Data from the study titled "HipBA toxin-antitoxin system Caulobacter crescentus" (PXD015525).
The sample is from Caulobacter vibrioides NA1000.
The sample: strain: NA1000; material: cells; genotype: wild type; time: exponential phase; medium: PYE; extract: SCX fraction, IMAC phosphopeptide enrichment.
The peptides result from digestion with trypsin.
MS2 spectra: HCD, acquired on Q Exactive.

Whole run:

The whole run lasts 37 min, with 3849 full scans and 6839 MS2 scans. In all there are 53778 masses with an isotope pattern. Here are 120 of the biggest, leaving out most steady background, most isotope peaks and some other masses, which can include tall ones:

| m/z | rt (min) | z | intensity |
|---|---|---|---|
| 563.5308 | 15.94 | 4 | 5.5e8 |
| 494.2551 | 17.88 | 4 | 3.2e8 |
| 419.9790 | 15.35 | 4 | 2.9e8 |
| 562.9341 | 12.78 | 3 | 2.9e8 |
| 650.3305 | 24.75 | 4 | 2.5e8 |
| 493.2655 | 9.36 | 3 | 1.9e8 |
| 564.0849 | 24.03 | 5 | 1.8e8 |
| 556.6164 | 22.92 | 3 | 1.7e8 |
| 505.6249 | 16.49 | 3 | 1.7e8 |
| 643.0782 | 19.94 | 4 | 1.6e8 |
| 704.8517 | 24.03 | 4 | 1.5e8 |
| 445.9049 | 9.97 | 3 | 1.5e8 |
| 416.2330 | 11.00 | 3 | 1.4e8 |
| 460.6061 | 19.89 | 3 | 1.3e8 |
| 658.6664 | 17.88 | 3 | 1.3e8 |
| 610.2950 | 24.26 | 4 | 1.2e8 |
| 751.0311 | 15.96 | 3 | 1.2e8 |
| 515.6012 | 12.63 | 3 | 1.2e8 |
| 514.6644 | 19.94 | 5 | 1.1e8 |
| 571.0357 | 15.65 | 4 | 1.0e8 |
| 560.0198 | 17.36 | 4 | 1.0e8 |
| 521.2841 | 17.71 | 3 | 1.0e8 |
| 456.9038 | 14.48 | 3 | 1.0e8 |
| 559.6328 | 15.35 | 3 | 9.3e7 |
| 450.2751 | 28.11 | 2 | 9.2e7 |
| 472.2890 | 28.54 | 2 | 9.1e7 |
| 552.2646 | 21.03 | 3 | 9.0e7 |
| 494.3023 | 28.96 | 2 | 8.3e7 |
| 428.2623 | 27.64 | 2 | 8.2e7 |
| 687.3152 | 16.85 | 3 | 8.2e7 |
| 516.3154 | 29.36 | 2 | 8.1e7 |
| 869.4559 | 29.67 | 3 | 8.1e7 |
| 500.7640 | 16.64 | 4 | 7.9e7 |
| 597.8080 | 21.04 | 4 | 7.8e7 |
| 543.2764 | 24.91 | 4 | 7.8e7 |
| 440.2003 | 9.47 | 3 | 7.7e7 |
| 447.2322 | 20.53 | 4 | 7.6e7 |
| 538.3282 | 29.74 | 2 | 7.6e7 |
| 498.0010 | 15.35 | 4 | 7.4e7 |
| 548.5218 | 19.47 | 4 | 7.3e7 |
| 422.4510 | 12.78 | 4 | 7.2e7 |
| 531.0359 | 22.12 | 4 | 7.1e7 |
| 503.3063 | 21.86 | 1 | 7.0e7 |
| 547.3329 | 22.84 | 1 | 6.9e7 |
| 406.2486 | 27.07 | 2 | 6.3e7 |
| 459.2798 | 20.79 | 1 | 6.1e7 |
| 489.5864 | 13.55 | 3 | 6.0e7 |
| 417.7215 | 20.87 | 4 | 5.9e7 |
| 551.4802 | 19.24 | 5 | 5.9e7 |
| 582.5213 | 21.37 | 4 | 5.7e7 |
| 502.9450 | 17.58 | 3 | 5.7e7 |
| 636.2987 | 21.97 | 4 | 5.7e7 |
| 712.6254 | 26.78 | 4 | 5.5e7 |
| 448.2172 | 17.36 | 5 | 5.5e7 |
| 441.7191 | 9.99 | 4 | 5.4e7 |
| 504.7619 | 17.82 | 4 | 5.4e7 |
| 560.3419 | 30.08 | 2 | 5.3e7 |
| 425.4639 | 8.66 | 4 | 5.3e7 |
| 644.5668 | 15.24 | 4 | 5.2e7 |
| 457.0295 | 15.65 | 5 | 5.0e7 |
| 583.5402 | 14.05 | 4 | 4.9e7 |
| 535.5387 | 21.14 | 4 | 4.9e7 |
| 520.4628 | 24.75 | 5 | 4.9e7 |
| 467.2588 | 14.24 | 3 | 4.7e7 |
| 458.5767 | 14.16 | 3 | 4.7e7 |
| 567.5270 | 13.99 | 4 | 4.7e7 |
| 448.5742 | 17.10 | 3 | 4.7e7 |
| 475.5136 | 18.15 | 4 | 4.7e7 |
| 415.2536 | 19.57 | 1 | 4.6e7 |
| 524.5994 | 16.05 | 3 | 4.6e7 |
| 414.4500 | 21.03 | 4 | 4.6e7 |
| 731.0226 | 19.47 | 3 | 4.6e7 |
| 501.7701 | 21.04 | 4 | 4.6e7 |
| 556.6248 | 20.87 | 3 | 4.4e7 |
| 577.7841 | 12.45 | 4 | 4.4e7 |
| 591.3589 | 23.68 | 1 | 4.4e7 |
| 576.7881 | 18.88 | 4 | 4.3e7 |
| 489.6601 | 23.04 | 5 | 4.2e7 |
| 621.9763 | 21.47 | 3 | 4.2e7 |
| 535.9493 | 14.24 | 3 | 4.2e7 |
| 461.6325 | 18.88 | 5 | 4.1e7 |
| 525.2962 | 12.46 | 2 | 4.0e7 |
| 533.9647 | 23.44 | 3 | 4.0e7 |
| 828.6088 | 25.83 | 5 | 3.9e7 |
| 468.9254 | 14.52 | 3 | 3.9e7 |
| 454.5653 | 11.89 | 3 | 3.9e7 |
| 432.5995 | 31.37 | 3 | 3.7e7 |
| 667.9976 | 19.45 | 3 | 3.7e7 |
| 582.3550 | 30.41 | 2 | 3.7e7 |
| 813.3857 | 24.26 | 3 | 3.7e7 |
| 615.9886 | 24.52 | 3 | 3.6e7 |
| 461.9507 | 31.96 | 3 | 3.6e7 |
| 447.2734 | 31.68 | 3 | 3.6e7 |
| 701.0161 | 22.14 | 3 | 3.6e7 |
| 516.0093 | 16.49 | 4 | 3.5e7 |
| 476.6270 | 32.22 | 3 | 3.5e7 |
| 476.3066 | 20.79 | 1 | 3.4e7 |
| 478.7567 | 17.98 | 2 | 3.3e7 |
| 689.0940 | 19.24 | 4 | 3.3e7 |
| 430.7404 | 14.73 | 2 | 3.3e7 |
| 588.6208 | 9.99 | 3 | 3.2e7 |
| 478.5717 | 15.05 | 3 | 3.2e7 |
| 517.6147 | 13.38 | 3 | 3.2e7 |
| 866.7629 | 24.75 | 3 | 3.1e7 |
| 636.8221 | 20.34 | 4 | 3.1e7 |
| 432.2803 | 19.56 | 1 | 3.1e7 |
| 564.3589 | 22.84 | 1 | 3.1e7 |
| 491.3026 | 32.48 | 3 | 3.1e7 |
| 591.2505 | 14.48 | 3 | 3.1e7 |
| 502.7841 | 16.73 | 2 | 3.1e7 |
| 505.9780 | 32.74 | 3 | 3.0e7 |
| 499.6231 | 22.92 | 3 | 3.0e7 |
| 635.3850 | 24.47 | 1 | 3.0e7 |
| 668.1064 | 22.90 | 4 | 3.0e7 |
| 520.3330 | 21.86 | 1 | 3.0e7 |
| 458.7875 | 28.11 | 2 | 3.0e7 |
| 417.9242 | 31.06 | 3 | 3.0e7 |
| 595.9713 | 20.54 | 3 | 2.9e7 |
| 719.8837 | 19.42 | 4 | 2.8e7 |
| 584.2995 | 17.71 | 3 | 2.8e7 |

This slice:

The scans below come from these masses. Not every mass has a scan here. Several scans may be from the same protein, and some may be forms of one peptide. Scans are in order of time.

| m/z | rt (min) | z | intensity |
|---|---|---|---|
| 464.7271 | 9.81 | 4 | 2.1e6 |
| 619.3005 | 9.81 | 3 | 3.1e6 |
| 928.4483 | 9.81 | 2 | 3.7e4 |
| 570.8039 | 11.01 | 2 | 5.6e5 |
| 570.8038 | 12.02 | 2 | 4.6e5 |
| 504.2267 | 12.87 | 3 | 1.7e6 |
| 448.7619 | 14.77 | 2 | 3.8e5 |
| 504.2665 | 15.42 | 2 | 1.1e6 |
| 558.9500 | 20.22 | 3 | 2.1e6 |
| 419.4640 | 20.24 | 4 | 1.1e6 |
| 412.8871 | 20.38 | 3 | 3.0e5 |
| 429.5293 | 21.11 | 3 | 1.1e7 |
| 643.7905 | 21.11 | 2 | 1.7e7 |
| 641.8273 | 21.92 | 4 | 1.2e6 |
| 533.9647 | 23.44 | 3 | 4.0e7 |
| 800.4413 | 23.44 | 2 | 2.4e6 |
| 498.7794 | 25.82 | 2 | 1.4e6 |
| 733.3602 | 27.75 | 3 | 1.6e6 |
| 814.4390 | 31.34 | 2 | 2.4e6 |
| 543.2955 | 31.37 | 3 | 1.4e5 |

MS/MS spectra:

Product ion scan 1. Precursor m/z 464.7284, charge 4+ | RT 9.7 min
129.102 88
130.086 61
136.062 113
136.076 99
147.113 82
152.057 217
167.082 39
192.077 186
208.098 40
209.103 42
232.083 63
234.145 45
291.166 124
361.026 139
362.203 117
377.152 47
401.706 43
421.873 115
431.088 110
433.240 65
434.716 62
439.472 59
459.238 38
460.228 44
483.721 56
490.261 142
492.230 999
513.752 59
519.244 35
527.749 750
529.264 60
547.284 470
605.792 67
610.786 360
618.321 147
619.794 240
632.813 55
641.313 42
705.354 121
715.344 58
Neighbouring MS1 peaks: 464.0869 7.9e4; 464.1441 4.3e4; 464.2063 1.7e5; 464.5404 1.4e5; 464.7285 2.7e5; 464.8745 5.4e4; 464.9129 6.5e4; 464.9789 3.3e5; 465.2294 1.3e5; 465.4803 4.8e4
Fragment ions: 147.113 -> y1+; 234.145 -> y2+; 291.166 -> y3+; 362.203 -> y4+; 433.240 -> y5+; 490.261 -> y6+; 547.284 -> y7+; 618.321 -> y8+; 705.354 -> y9+; 401.706 -> y10++; 434.716 -> b7++; 492.230 -> b8++; 527.749 -> b9++; 619.794 -> b11++; 129.102 -> y1-H2O+; 130.086 -> y1-NH3+; 483.721 -> b8-NH3++; 610.786 -> b11-H2O++; 460.228 -> p-H2O++++
Rank 1: RARPEEEDAPSAGGAAGSK, probability 99%
From: Two-component response regulator chvI (chvI, A0A0H3C437)

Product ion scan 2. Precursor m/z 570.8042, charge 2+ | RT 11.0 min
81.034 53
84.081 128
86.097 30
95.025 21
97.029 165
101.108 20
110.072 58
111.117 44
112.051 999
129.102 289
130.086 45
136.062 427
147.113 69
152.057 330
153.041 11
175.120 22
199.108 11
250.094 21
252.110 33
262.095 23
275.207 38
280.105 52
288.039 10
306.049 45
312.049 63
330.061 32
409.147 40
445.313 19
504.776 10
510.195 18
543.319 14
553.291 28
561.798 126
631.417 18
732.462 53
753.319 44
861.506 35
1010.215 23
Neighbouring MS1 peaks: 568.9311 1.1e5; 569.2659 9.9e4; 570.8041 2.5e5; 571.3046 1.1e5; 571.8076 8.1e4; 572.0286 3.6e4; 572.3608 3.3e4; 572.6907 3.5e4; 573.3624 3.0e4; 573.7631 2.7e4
Fragment ions: 147.113 -> y1+; 275.207 -> y2+; 445.313 -> y4+; 631.417 -> y6+; 732.462 -> y7+; 861.506 -> y8+; 280.105 -> b2+; 409.147 -> b3+; 510.195 -> b4+; 753.319 -> b7+; 129.102 -> y1-H2O+; 130.086 -> y1-NH3+; 262.095 -> b2-H2O+; 252.110 -> a2+; 561.798 -> p-H2O++; 84.081 -> K-NH3 immonium; 86.097 -> L/I immonium; 101.108 -> K immonium; 110.072 -> H immonium
Rank 1: [Formyl]-NHETSVGLKK, probability 90%
From: Large ribosomal subunit protein bL25 (rplY, B8GZU9)

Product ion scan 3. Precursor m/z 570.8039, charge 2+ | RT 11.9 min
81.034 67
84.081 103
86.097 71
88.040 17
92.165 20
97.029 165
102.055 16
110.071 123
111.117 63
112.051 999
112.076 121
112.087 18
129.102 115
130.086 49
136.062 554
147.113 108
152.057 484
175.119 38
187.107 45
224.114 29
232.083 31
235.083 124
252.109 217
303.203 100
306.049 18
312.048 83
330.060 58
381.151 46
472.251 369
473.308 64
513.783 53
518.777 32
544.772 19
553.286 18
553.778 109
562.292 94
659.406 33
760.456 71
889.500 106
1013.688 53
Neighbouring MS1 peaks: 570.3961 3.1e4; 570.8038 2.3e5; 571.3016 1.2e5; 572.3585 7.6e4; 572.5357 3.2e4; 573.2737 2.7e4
Fragment ions: 147.113 -> y1+; 303.203 -> y2+; 473.308 -> y4+; 659.406 -> y6+; 760.456 -> y7+; 889.500 -> y8+; 513.783 -> y9++; 252.109 -> b2+; 381.151 -> b3+; 129.102 -> y1-H2O+; 130.086 -> y1-NH3+; 235.083 -> b2-NH3+; 224.114 -> a2+; 562.292 -> p-NH3++; 84.081 -> K-NH3 immonium; 86.097 -> L/I immonium; 102.055 -> E immonium; 110.071 -> H immonium
Rank 1: NHETSVGLK[Formyl]K, probability 90%
From: Large ribosomal subunit protein bL25 (rplY, B8GZU9)

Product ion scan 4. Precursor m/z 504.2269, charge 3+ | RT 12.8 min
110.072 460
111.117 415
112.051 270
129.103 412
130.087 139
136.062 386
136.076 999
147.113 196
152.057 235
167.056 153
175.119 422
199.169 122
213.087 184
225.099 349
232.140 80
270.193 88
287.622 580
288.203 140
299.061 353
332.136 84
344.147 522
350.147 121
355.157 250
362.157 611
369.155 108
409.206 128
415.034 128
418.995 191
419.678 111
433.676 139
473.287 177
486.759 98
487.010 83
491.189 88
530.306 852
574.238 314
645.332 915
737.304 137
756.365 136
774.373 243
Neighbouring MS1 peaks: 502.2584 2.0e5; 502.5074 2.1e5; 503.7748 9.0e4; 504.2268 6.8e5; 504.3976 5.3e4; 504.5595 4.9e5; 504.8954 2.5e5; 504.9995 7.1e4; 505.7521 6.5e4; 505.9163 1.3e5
Fragment ions: 175.119 -> y1+; 288.203 -> y2+; 473.287 -> y4+; 530.306 -> y5+; 645.332 -> y6+; 774.373 -> y7+; 225.099 -> b2+; 362.157 -> b3+; 574.238 -> b5+; 287.622 -> b5++; 737.304 -> b6+; 369.155 -> b6++; 433.676 -> b7++; 491.189 -> b8++; 270.193 -> y2-H2O+; 756.365 -> y7-H2O+; 344.147 -> b3-H2O+; 213.087 -> int PD; 350.147 -> int HPD; 110.072 -> H immonium; 136.076 -> Y immonium
Rank 1: SHHPDYEDGGQLR, probability 99%
From: ADP-L-glycero-D-manno-heptose-6-epimerase (hldD, A0A0H3C831)

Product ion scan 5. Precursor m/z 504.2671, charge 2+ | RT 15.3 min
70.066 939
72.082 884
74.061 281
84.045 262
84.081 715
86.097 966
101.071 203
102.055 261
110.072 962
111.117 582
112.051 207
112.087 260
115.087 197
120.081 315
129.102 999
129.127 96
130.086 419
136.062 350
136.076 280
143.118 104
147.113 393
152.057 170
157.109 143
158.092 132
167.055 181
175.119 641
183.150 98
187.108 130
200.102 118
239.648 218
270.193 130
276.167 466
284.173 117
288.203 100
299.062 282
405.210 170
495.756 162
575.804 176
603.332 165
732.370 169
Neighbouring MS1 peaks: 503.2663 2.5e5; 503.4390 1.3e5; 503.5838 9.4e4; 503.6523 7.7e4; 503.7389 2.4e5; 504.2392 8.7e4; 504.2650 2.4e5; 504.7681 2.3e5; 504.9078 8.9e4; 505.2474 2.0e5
Fragment ions: 175.119 -> y1+; 276.167 -> y2+; 405.210 -> y3+; 270.193 -> b2+; 732.370 -> b6+; 157.109 -> y1-H2O+; 158.092 -> y1-NH3+; 495.756 -> p-NH3++; 74.061 -> T immonium; 84.045 -> E-H2O immonium; 86.097 -> L/I immonium; 102.055 -> E immonium; 112.087 -> R-NH3 immonium; 120.081 -> F immonium
Rank 1: RLFADETR, probability 98%
From: N-succinylarginine dihydrolase 2 (astB2, Q9A7W1)

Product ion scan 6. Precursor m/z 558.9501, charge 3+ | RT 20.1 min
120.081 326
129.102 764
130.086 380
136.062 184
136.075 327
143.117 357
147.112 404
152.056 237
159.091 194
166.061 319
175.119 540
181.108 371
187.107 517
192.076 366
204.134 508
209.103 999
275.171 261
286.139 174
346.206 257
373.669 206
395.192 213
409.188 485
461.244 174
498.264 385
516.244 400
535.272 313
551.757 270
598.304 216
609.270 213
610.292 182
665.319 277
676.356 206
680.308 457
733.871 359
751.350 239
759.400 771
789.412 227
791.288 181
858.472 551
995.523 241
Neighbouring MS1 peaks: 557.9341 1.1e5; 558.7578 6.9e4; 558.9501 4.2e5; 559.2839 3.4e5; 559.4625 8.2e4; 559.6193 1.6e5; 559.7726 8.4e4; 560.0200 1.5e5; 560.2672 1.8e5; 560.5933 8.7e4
Fragment ions: 147.112 -> y1+; 204.134 -> y2+; 275.171 -> y3+; 346.206 -> y4+; 759.400 -> y8+; 858.472 -> y9+; 995.523 -> y10+; 498.264 -> y10++; 676.356 -> y13++; 733.871 -> y14++; 535.272 -> y15+++; 209.103 -> b2+; 680.308 -> b6+; 409.188 -> b7++; 516.244 -> b9++; 551.757 -> b10++; 665.319 -> b12++; 129.102 -> y1-H2O+; 130.086 -> y1-NH3+; 187.107 -> y2-NH3+; 181.108 -> a2+; 286.139 -> int VDA; 159.091 -> W immonium
Rank 1: AHDGWLHVDAVQAAGK, probability 99%
From: Cysteine desulfurase (CCNA_01941, A0A0H3CAQ6)

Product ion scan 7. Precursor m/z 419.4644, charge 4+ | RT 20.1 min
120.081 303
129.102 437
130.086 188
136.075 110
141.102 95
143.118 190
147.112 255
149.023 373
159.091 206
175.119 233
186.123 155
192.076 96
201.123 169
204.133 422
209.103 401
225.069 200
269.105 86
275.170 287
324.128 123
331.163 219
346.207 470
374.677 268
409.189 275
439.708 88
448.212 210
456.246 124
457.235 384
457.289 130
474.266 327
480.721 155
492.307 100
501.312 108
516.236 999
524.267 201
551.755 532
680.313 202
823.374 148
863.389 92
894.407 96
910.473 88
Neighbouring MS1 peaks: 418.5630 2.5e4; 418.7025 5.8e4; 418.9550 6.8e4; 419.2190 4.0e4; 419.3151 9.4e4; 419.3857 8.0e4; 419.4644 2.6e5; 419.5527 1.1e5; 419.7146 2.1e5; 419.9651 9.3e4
Same neutral mass as scan 6, in a different charge state and at about the same time. The peaks in common include that scan's b6+, b7++, b9++, b10++, y1+, y2+, y3+ and y4+.
Fragment ions: 147.112 -> y1+; 204.133 -> y2+; 275.170 -> y3+; 346.207 -> y4+; 474.266 -> y5+; 209.103 -> b2+; 324.128 -> b3+; 680.313 -> b6+; 409.189 -> b7++; 516.236 -> b9++; 551.755 -> b10++; 129.102 -> y1-H2O+; 130.086 -> y1-NH3+; 186.123 -> y2-H2O+; 457.235 -> y5-NH3+; 159.091 -> W immonium
Rank 1: AHDGWLHVDAVQAAGK, probability 99%
From: Cysteine desulfurase (CCNA_01941, A0A0H3CAQ6)

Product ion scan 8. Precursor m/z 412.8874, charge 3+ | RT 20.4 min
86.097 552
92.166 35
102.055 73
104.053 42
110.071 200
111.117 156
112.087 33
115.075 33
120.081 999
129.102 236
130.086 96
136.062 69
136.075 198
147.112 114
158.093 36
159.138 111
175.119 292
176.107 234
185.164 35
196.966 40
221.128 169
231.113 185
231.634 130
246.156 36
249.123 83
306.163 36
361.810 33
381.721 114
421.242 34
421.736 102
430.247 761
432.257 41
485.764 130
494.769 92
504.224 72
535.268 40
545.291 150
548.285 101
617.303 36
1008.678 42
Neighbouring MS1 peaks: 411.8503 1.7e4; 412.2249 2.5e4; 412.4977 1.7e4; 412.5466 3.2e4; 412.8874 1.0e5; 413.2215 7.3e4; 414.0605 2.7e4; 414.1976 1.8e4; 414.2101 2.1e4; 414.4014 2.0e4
Fragment ions: 175.119 -> y1+; 381.721 -> y7++; 430.247 -> y8++; 494.769 -> y9++; 545.291 -> y10++; 249.123 -> b2+; 158.093 -> y1-NH3+; 421.736 -> y8-NH3++; 485.764 -> y9-H2O++; 231.113 -> b2-H2O+; 221.128 -> a2+; 86.097 -> L/I immonium; 102.055 -> E immonium; 112.087 -> R-NH3 immonium; 120.081 -> F immonium
Rank 1: FTEPGGGFLRR, probability 90%
From: SURF1-like protein (CCNA_01847, A0A0H3CAG2)

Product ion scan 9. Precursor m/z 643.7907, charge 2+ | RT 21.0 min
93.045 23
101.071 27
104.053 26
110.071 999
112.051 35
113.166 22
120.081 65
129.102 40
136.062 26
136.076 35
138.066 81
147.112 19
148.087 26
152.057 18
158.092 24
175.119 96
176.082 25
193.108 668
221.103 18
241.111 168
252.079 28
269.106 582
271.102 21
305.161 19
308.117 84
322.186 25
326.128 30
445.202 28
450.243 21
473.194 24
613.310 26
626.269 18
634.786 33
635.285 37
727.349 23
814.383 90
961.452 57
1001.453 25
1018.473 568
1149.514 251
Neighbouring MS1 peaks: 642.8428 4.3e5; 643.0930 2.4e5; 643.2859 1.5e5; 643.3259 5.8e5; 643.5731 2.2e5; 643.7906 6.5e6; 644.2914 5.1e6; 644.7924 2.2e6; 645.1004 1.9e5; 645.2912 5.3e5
Fragment ions: 175.119 -> y1+; 322.186 -> y2+; 450.243 -> y3+; 613.310 -> y4+; 727.349 -> y5+; 814.383 -> y6+; 961.452 -> y7+; 1018.473 -> y8+; 1149.514 -> y9+; 269.106 -> b2+; 326.128 -> b3+; 473.194 -> b4+; 158.092 -> y1-NH3+; 305.161 -> y2-NH3+; 1001.453 -> y8-NH3+; 308.117 -> b3-H2O+; 241.111 -> a2+; 445.202 -> a4+; 634.786 -> p-H2O++; 101.071 -> Q immonium; 104.053 -> M immonium; 110.071 -> H immonium; 120.081 -> F immonium; 136.076 -> Y immonium; 635.285 -> p-H2O++ M+1
Rank 1: HMGFSNYQFR, probability 99%
From: YceI-family periplasmic protein (CCNA_03503, A0A0H3CBR8)

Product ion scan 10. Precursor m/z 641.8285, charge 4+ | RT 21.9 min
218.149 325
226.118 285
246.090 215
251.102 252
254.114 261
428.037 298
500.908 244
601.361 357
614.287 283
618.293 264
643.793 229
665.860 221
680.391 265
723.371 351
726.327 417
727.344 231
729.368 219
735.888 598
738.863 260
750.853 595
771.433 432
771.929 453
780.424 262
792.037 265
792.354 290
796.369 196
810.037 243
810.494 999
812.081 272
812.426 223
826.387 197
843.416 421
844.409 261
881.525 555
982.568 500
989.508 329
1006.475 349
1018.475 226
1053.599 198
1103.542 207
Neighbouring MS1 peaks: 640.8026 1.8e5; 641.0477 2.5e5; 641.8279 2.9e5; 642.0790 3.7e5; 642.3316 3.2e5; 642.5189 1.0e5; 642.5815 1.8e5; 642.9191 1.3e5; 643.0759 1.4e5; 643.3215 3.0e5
Fragment ions: 218.149 -> y2+; 810.494 -> y7+; 881.525 -> y8+; 982.568 -> y9+; 1053.599 -> y10+; 665.860 -> y12++; 723.371 -> y13++; 246.090 -> b2+; 843.416 -> b8+; 1006.475 -> b9+; 726.327 -> b7-H2O+; 826.387 -> b8-NH3+
Rank 1: MNASRPSVYLDYNATAPLRPEAK, probability 90%
From: Cysteine desulfurase (CCNA_01941, A0A0H3CAQ6)

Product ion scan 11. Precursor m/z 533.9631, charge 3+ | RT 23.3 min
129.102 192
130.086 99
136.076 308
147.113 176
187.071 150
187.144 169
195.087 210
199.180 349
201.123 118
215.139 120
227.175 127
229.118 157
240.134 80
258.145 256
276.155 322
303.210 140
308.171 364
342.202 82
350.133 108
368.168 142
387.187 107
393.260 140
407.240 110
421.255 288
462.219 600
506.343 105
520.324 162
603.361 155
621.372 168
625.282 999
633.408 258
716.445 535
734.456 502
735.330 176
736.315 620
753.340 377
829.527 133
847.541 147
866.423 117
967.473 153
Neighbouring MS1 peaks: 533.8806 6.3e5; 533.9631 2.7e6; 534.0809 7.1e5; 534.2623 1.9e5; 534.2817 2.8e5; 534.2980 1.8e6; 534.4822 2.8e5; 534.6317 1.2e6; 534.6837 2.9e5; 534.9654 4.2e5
Fragment ions: 147.113 -> y1+; 276.155 -> y2+; 462.219 -> y4+; 625.282 -> y5+; 753.340 -> y6+; 866.423 -> y7+; 967.473 -> y8+; 227.175 -> b2+; 421.255 -> b4+; 633.408 -> b6+; 734.456 -> b7+; 847.541 -> b8+; 129.102 -> y1-H2O+; 130.086 -> y1-NH3+; 258.145 -> y2-H2O+; 387.187 -> y3-H2O+; 735.330 -> y6-H2O+; 736.315 -> y6-NH3+; 368.168 -> y6-H2O++; 716.445 -> b7-H2O+; 829.527 -> b8-H2O+; 199.180 -> a2+; 393.260 -> a4+; 187.071 -> int GE; 187.144 -> int TL-CO; 195.087 -> int GH; 201.123 -> int VT; 215.139 -> int TL; 308.171 -> int LGH; 350.133 -> int YGE; 407.240 -> int GHLV; 136.076 -> Y immonium
Rank 1: LLGHLVTLQYGEEK, probability 98%
From: Large ribosomal subunit protein bL25 (rplY, B8GZU9)

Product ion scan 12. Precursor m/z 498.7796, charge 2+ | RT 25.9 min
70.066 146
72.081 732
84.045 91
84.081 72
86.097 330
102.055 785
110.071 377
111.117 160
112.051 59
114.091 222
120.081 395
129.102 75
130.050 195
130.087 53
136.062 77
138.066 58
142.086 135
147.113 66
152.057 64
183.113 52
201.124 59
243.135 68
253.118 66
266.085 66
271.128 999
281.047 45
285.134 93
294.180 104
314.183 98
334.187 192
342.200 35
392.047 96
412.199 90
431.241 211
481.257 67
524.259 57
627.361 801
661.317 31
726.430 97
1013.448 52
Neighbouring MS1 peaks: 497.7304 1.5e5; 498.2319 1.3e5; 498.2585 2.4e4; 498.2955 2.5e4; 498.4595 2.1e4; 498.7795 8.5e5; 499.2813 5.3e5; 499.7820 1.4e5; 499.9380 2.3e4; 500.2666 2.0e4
Fragment ions: 147.113 -> y1+; 294.180 -> y2+; 431.241 -> y3+; 627.361 -> y5+; 314.183 -> y5++; 726.430 -> y6+; 142.086 -> b1+; 271.128 -> b2+; 129.102 -> y1-H2O+; 130.087 -> y1-NH3+; 253.118 -> b2-H2O+; 114.091 -> a1+; 243.135 -> a2+; 342.200 -> a3+; 285.134 -> int HF; 334.187 -> int PVH; 481.257 -> int PVHF; 70.066 -> P immonium; 72.081 -> V immonium; 84.045 -> E-H2O immonium; 84.081 -> K-NH3 immonium; 86.097 -> L/I immonium; 102.055 -> E immonium; 110.071 -> H immonium; 120.081 -> F immonium
Rank 1: [Formyl]-IEVPVHFK, probability 85%; else none of these, probability 15%
From: Large ribosomal subunit protein bL25 (rplY, B8GZU9)

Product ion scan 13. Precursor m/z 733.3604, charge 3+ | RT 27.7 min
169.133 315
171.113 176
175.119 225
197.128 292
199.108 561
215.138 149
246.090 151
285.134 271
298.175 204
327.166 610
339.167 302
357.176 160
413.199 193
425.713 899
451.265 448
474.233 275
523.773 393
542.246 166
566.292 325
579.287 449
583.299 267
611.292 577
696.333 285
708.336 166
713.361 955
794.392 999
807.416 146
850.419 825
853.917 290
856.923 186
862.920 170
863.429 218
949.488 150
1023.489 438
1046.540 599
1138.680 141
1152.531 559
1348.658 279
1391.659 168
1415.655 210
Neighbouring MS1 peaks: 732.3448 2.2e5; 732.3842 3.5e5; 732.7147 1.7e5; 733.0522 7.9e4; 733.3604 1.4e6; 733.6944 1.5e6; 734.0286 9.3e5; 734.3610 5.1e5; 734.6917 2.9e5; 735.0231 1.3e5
Fragment ions: 175.119 -> y1+; 451.265 -> y3+; 566.292 -> y4+; 713.361 -> y5+; 850.419 -> y6+; 425.713 -> y6++; 949.488 -> y7+; 1046.540 -> y8+; 523.773 -> y8++; 1391.659 -> y11+; 696.333 -> y11++; 794.392 -> y13++; 862.920 -> y14++; 199.108 -> b2+; 327.166 -> b3+; 474.233 -> b4+; 611.292 -> b5+; 807.416 -> b7+; 1023.489 -> b9+; 1152.531 -> b10+; 1348.658 -> b12+; 579.287 -> y9-H2O++; 853.917 -> y14-H2O++; 171.113 -> a2+; 583.299 -> a5+; 169.133 -> int PV-CO; 197.128 -> int PV; 285.134 -> int FH; 298.175 -> int PVT; 413.199 -> int PVTD; 542.246 -> int PVTDE; 863.429 -> y14++ M+1
Rank 1: [Formyl]-AVQFHPVTDEPVHFDLYR, probability 85%; else none of these, probability 15%
From: Large ribosomal subunit protein bL25 (rplY, B8GZU9)

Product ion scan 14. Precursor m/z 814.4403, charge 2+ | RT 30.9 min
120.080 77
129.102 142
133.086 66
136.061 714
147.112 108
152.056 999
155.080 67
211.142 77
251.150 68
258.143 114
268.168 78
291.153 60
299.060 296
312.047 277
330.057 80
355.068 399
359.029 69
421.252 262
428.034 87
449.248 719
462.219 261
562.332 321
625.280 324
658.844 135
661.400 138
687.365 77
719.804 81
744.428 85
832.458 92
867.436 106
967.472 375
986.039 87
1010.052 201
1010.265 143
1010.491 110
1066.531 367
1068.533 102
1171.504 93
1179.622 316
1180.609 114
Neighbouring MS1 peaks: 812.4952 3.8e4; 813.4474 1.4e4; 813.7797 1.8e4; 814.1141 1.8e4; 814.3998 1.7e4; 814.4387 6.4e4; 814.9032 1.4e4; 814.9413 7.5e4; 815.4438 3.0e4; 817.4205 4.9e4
Relative to scan 11, this peptide measures about 28.00 Da heavier. Shared peaks include that scan's y1+, y4+, y5+ and y8+. Shifted by that mass: that scan's b4+ to 449.248, b6+ to 661.400.
Fragment ions: 147.112 -> y1+; 462.219 -> y4+; 625.280 -> y5+; 967.472 -> y8+; 1066.531 -> y9+; 1179.622 -> y10+; 658.844 -> y11++; 449.248 -> b4+; 562.332 -> b5+; 661.400 -> b6+; 129.102 -> y1-H2O+; 258.143 -> y2-H2O+; 421.252 -> a4+; 251.150 -> int HL
Rank 1: [Formyl]-LLGHLVTLQYGEEK, probability 85%; else none of these, probability 15%
From: Large ribosomal subunit protein bL25 (rplY, B8GZU9)

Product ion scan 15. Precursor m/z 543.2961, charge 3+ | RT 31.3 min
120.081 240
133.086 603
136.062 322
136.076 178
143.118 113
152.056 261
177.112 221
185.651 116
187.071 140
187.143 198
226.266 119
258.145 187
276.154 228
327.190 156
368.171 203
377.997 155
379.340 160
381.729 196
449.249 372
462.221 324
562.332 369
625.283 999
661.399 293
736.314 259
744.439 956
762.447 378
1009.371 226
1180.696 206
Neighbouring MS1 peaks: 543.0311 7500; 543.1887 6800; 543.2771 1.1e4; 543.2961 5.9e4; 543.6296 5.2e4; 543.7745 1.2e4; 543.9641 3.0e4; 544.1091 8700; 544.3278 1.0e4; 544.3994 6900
Same neutral mass as scan 14, at another charge and at about the same time. Recurring here: scan 14's b4+, b5+, b6+, y4+ and y5+.
Fragment ions: 276.154 -> y2+; 462.221 -> y4+; 625.283 -> y5+; 449.249 -> b4+; 562.332 -> b5+; 661.399 -> b6+; 762.447 -> b7+; 381.729 -> b7++; 258.145 -> y2-H2O+; 736.314 -> y6-NH3+; 368.171 -> y6-H2O++; 744.439 -> b7-H2O+; 187.071 -> int GE; 136.076 -> Y immonium
Rank 1: [Formyl]-LLGHLVTLQYGEEK, probability 85%; else none of these, probability 15%
From: Large ribosomal subunit protein bL25 (rplY, B8GZU9)

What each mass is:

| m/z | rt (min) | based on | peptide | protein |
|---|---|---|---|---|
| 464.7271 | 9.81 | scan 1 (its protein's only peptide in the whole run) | RARPEEEDAPSAGGAAGSK | chvI (rests on one peptide) |
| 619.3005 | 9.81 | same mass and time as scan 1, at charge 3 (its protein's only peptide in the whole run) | RARPEEEDAPSAGGAAGSK | chvI (rests on one peptide) |
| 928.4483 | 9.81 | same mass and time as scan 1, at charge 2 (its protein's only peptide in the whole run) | RARPEEEDAPSAGGAAGSK | chvI (rests on one peptide) |
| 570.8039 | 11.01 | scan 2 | [Formyl]-NHETSVGLKK | rplY |
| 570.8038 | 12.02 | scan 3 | NHETSVGLK[Formyl]K | rplY |
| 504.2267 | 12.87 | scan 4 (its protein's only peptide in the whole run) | SHHPDYEDGGQLR | hldD (rests on one peptide) |
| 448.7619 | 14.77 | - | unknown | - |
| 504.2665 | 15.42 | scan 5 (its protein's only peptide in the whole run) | RLFADETR | astB2 (rests on one peptide) |
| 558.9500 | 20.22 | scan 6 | AHDGWLHVDAVQAAGK | Cysteine desulfurase (A0A0H3CAQ6) |
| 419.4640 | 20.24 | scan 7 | AHDGWLHVDAVQAAGK | Cysteine desulfurase (A0A0H3CAQ6) |
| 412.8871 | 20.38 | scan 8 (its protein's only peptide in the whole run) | FTEPGGGFLRR | SURF1-like protein (A0A0H3CAG2) (rests on one peptide) |
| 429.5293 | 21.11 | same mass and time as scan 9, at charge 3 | HMGFSNYQFR | YceI-family periplasmic protein (A0A0H3CBR8) |
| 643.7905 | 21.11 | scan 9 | HMGFSNYQFR | YceI-family periplasmic protein (A0A0H3CBR8) |
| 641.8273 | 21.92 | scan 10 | MNASRPSVYLDYNATAPLRPEAK | Cysteine desulfurase (A0A0H3CAQ6) |
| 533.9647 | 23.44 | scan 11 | LLGHLVTLQYGEEK | rplY |
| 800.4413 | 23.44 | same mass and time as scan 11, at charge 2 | LLGHLVTLQYGEEK | rplY |
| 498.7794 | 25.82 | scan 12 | [Formyl]-IEVPVHFK | rplY |
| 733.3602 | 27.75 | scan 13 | [Formyl]-AVQFHPVTDEPVHFDLYR | rplY |
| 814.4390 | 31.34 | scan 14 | [Formyl]-LLGHLVTLQYGEEK | rplY |
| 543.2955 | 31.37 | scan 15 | [Formyl]-LLGHLVTLQYGEEK | rplY |

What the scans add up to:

- Scans 2, 3, 11, 12, 13, 14 and 15: 4 peptides of Large ribosomal subunit protein bL25 (rplY, B8GZU9). These scans cover residues 58-71, 78-95 and 104-121 of its 197 residues.
- Scans 6, 7 and 10: 2 peptides of Cysteine desulfurase (CCNA_01941, A0A0H3CAQ6). These scans cover residues 1-23 and 166-181 of its 379 residues.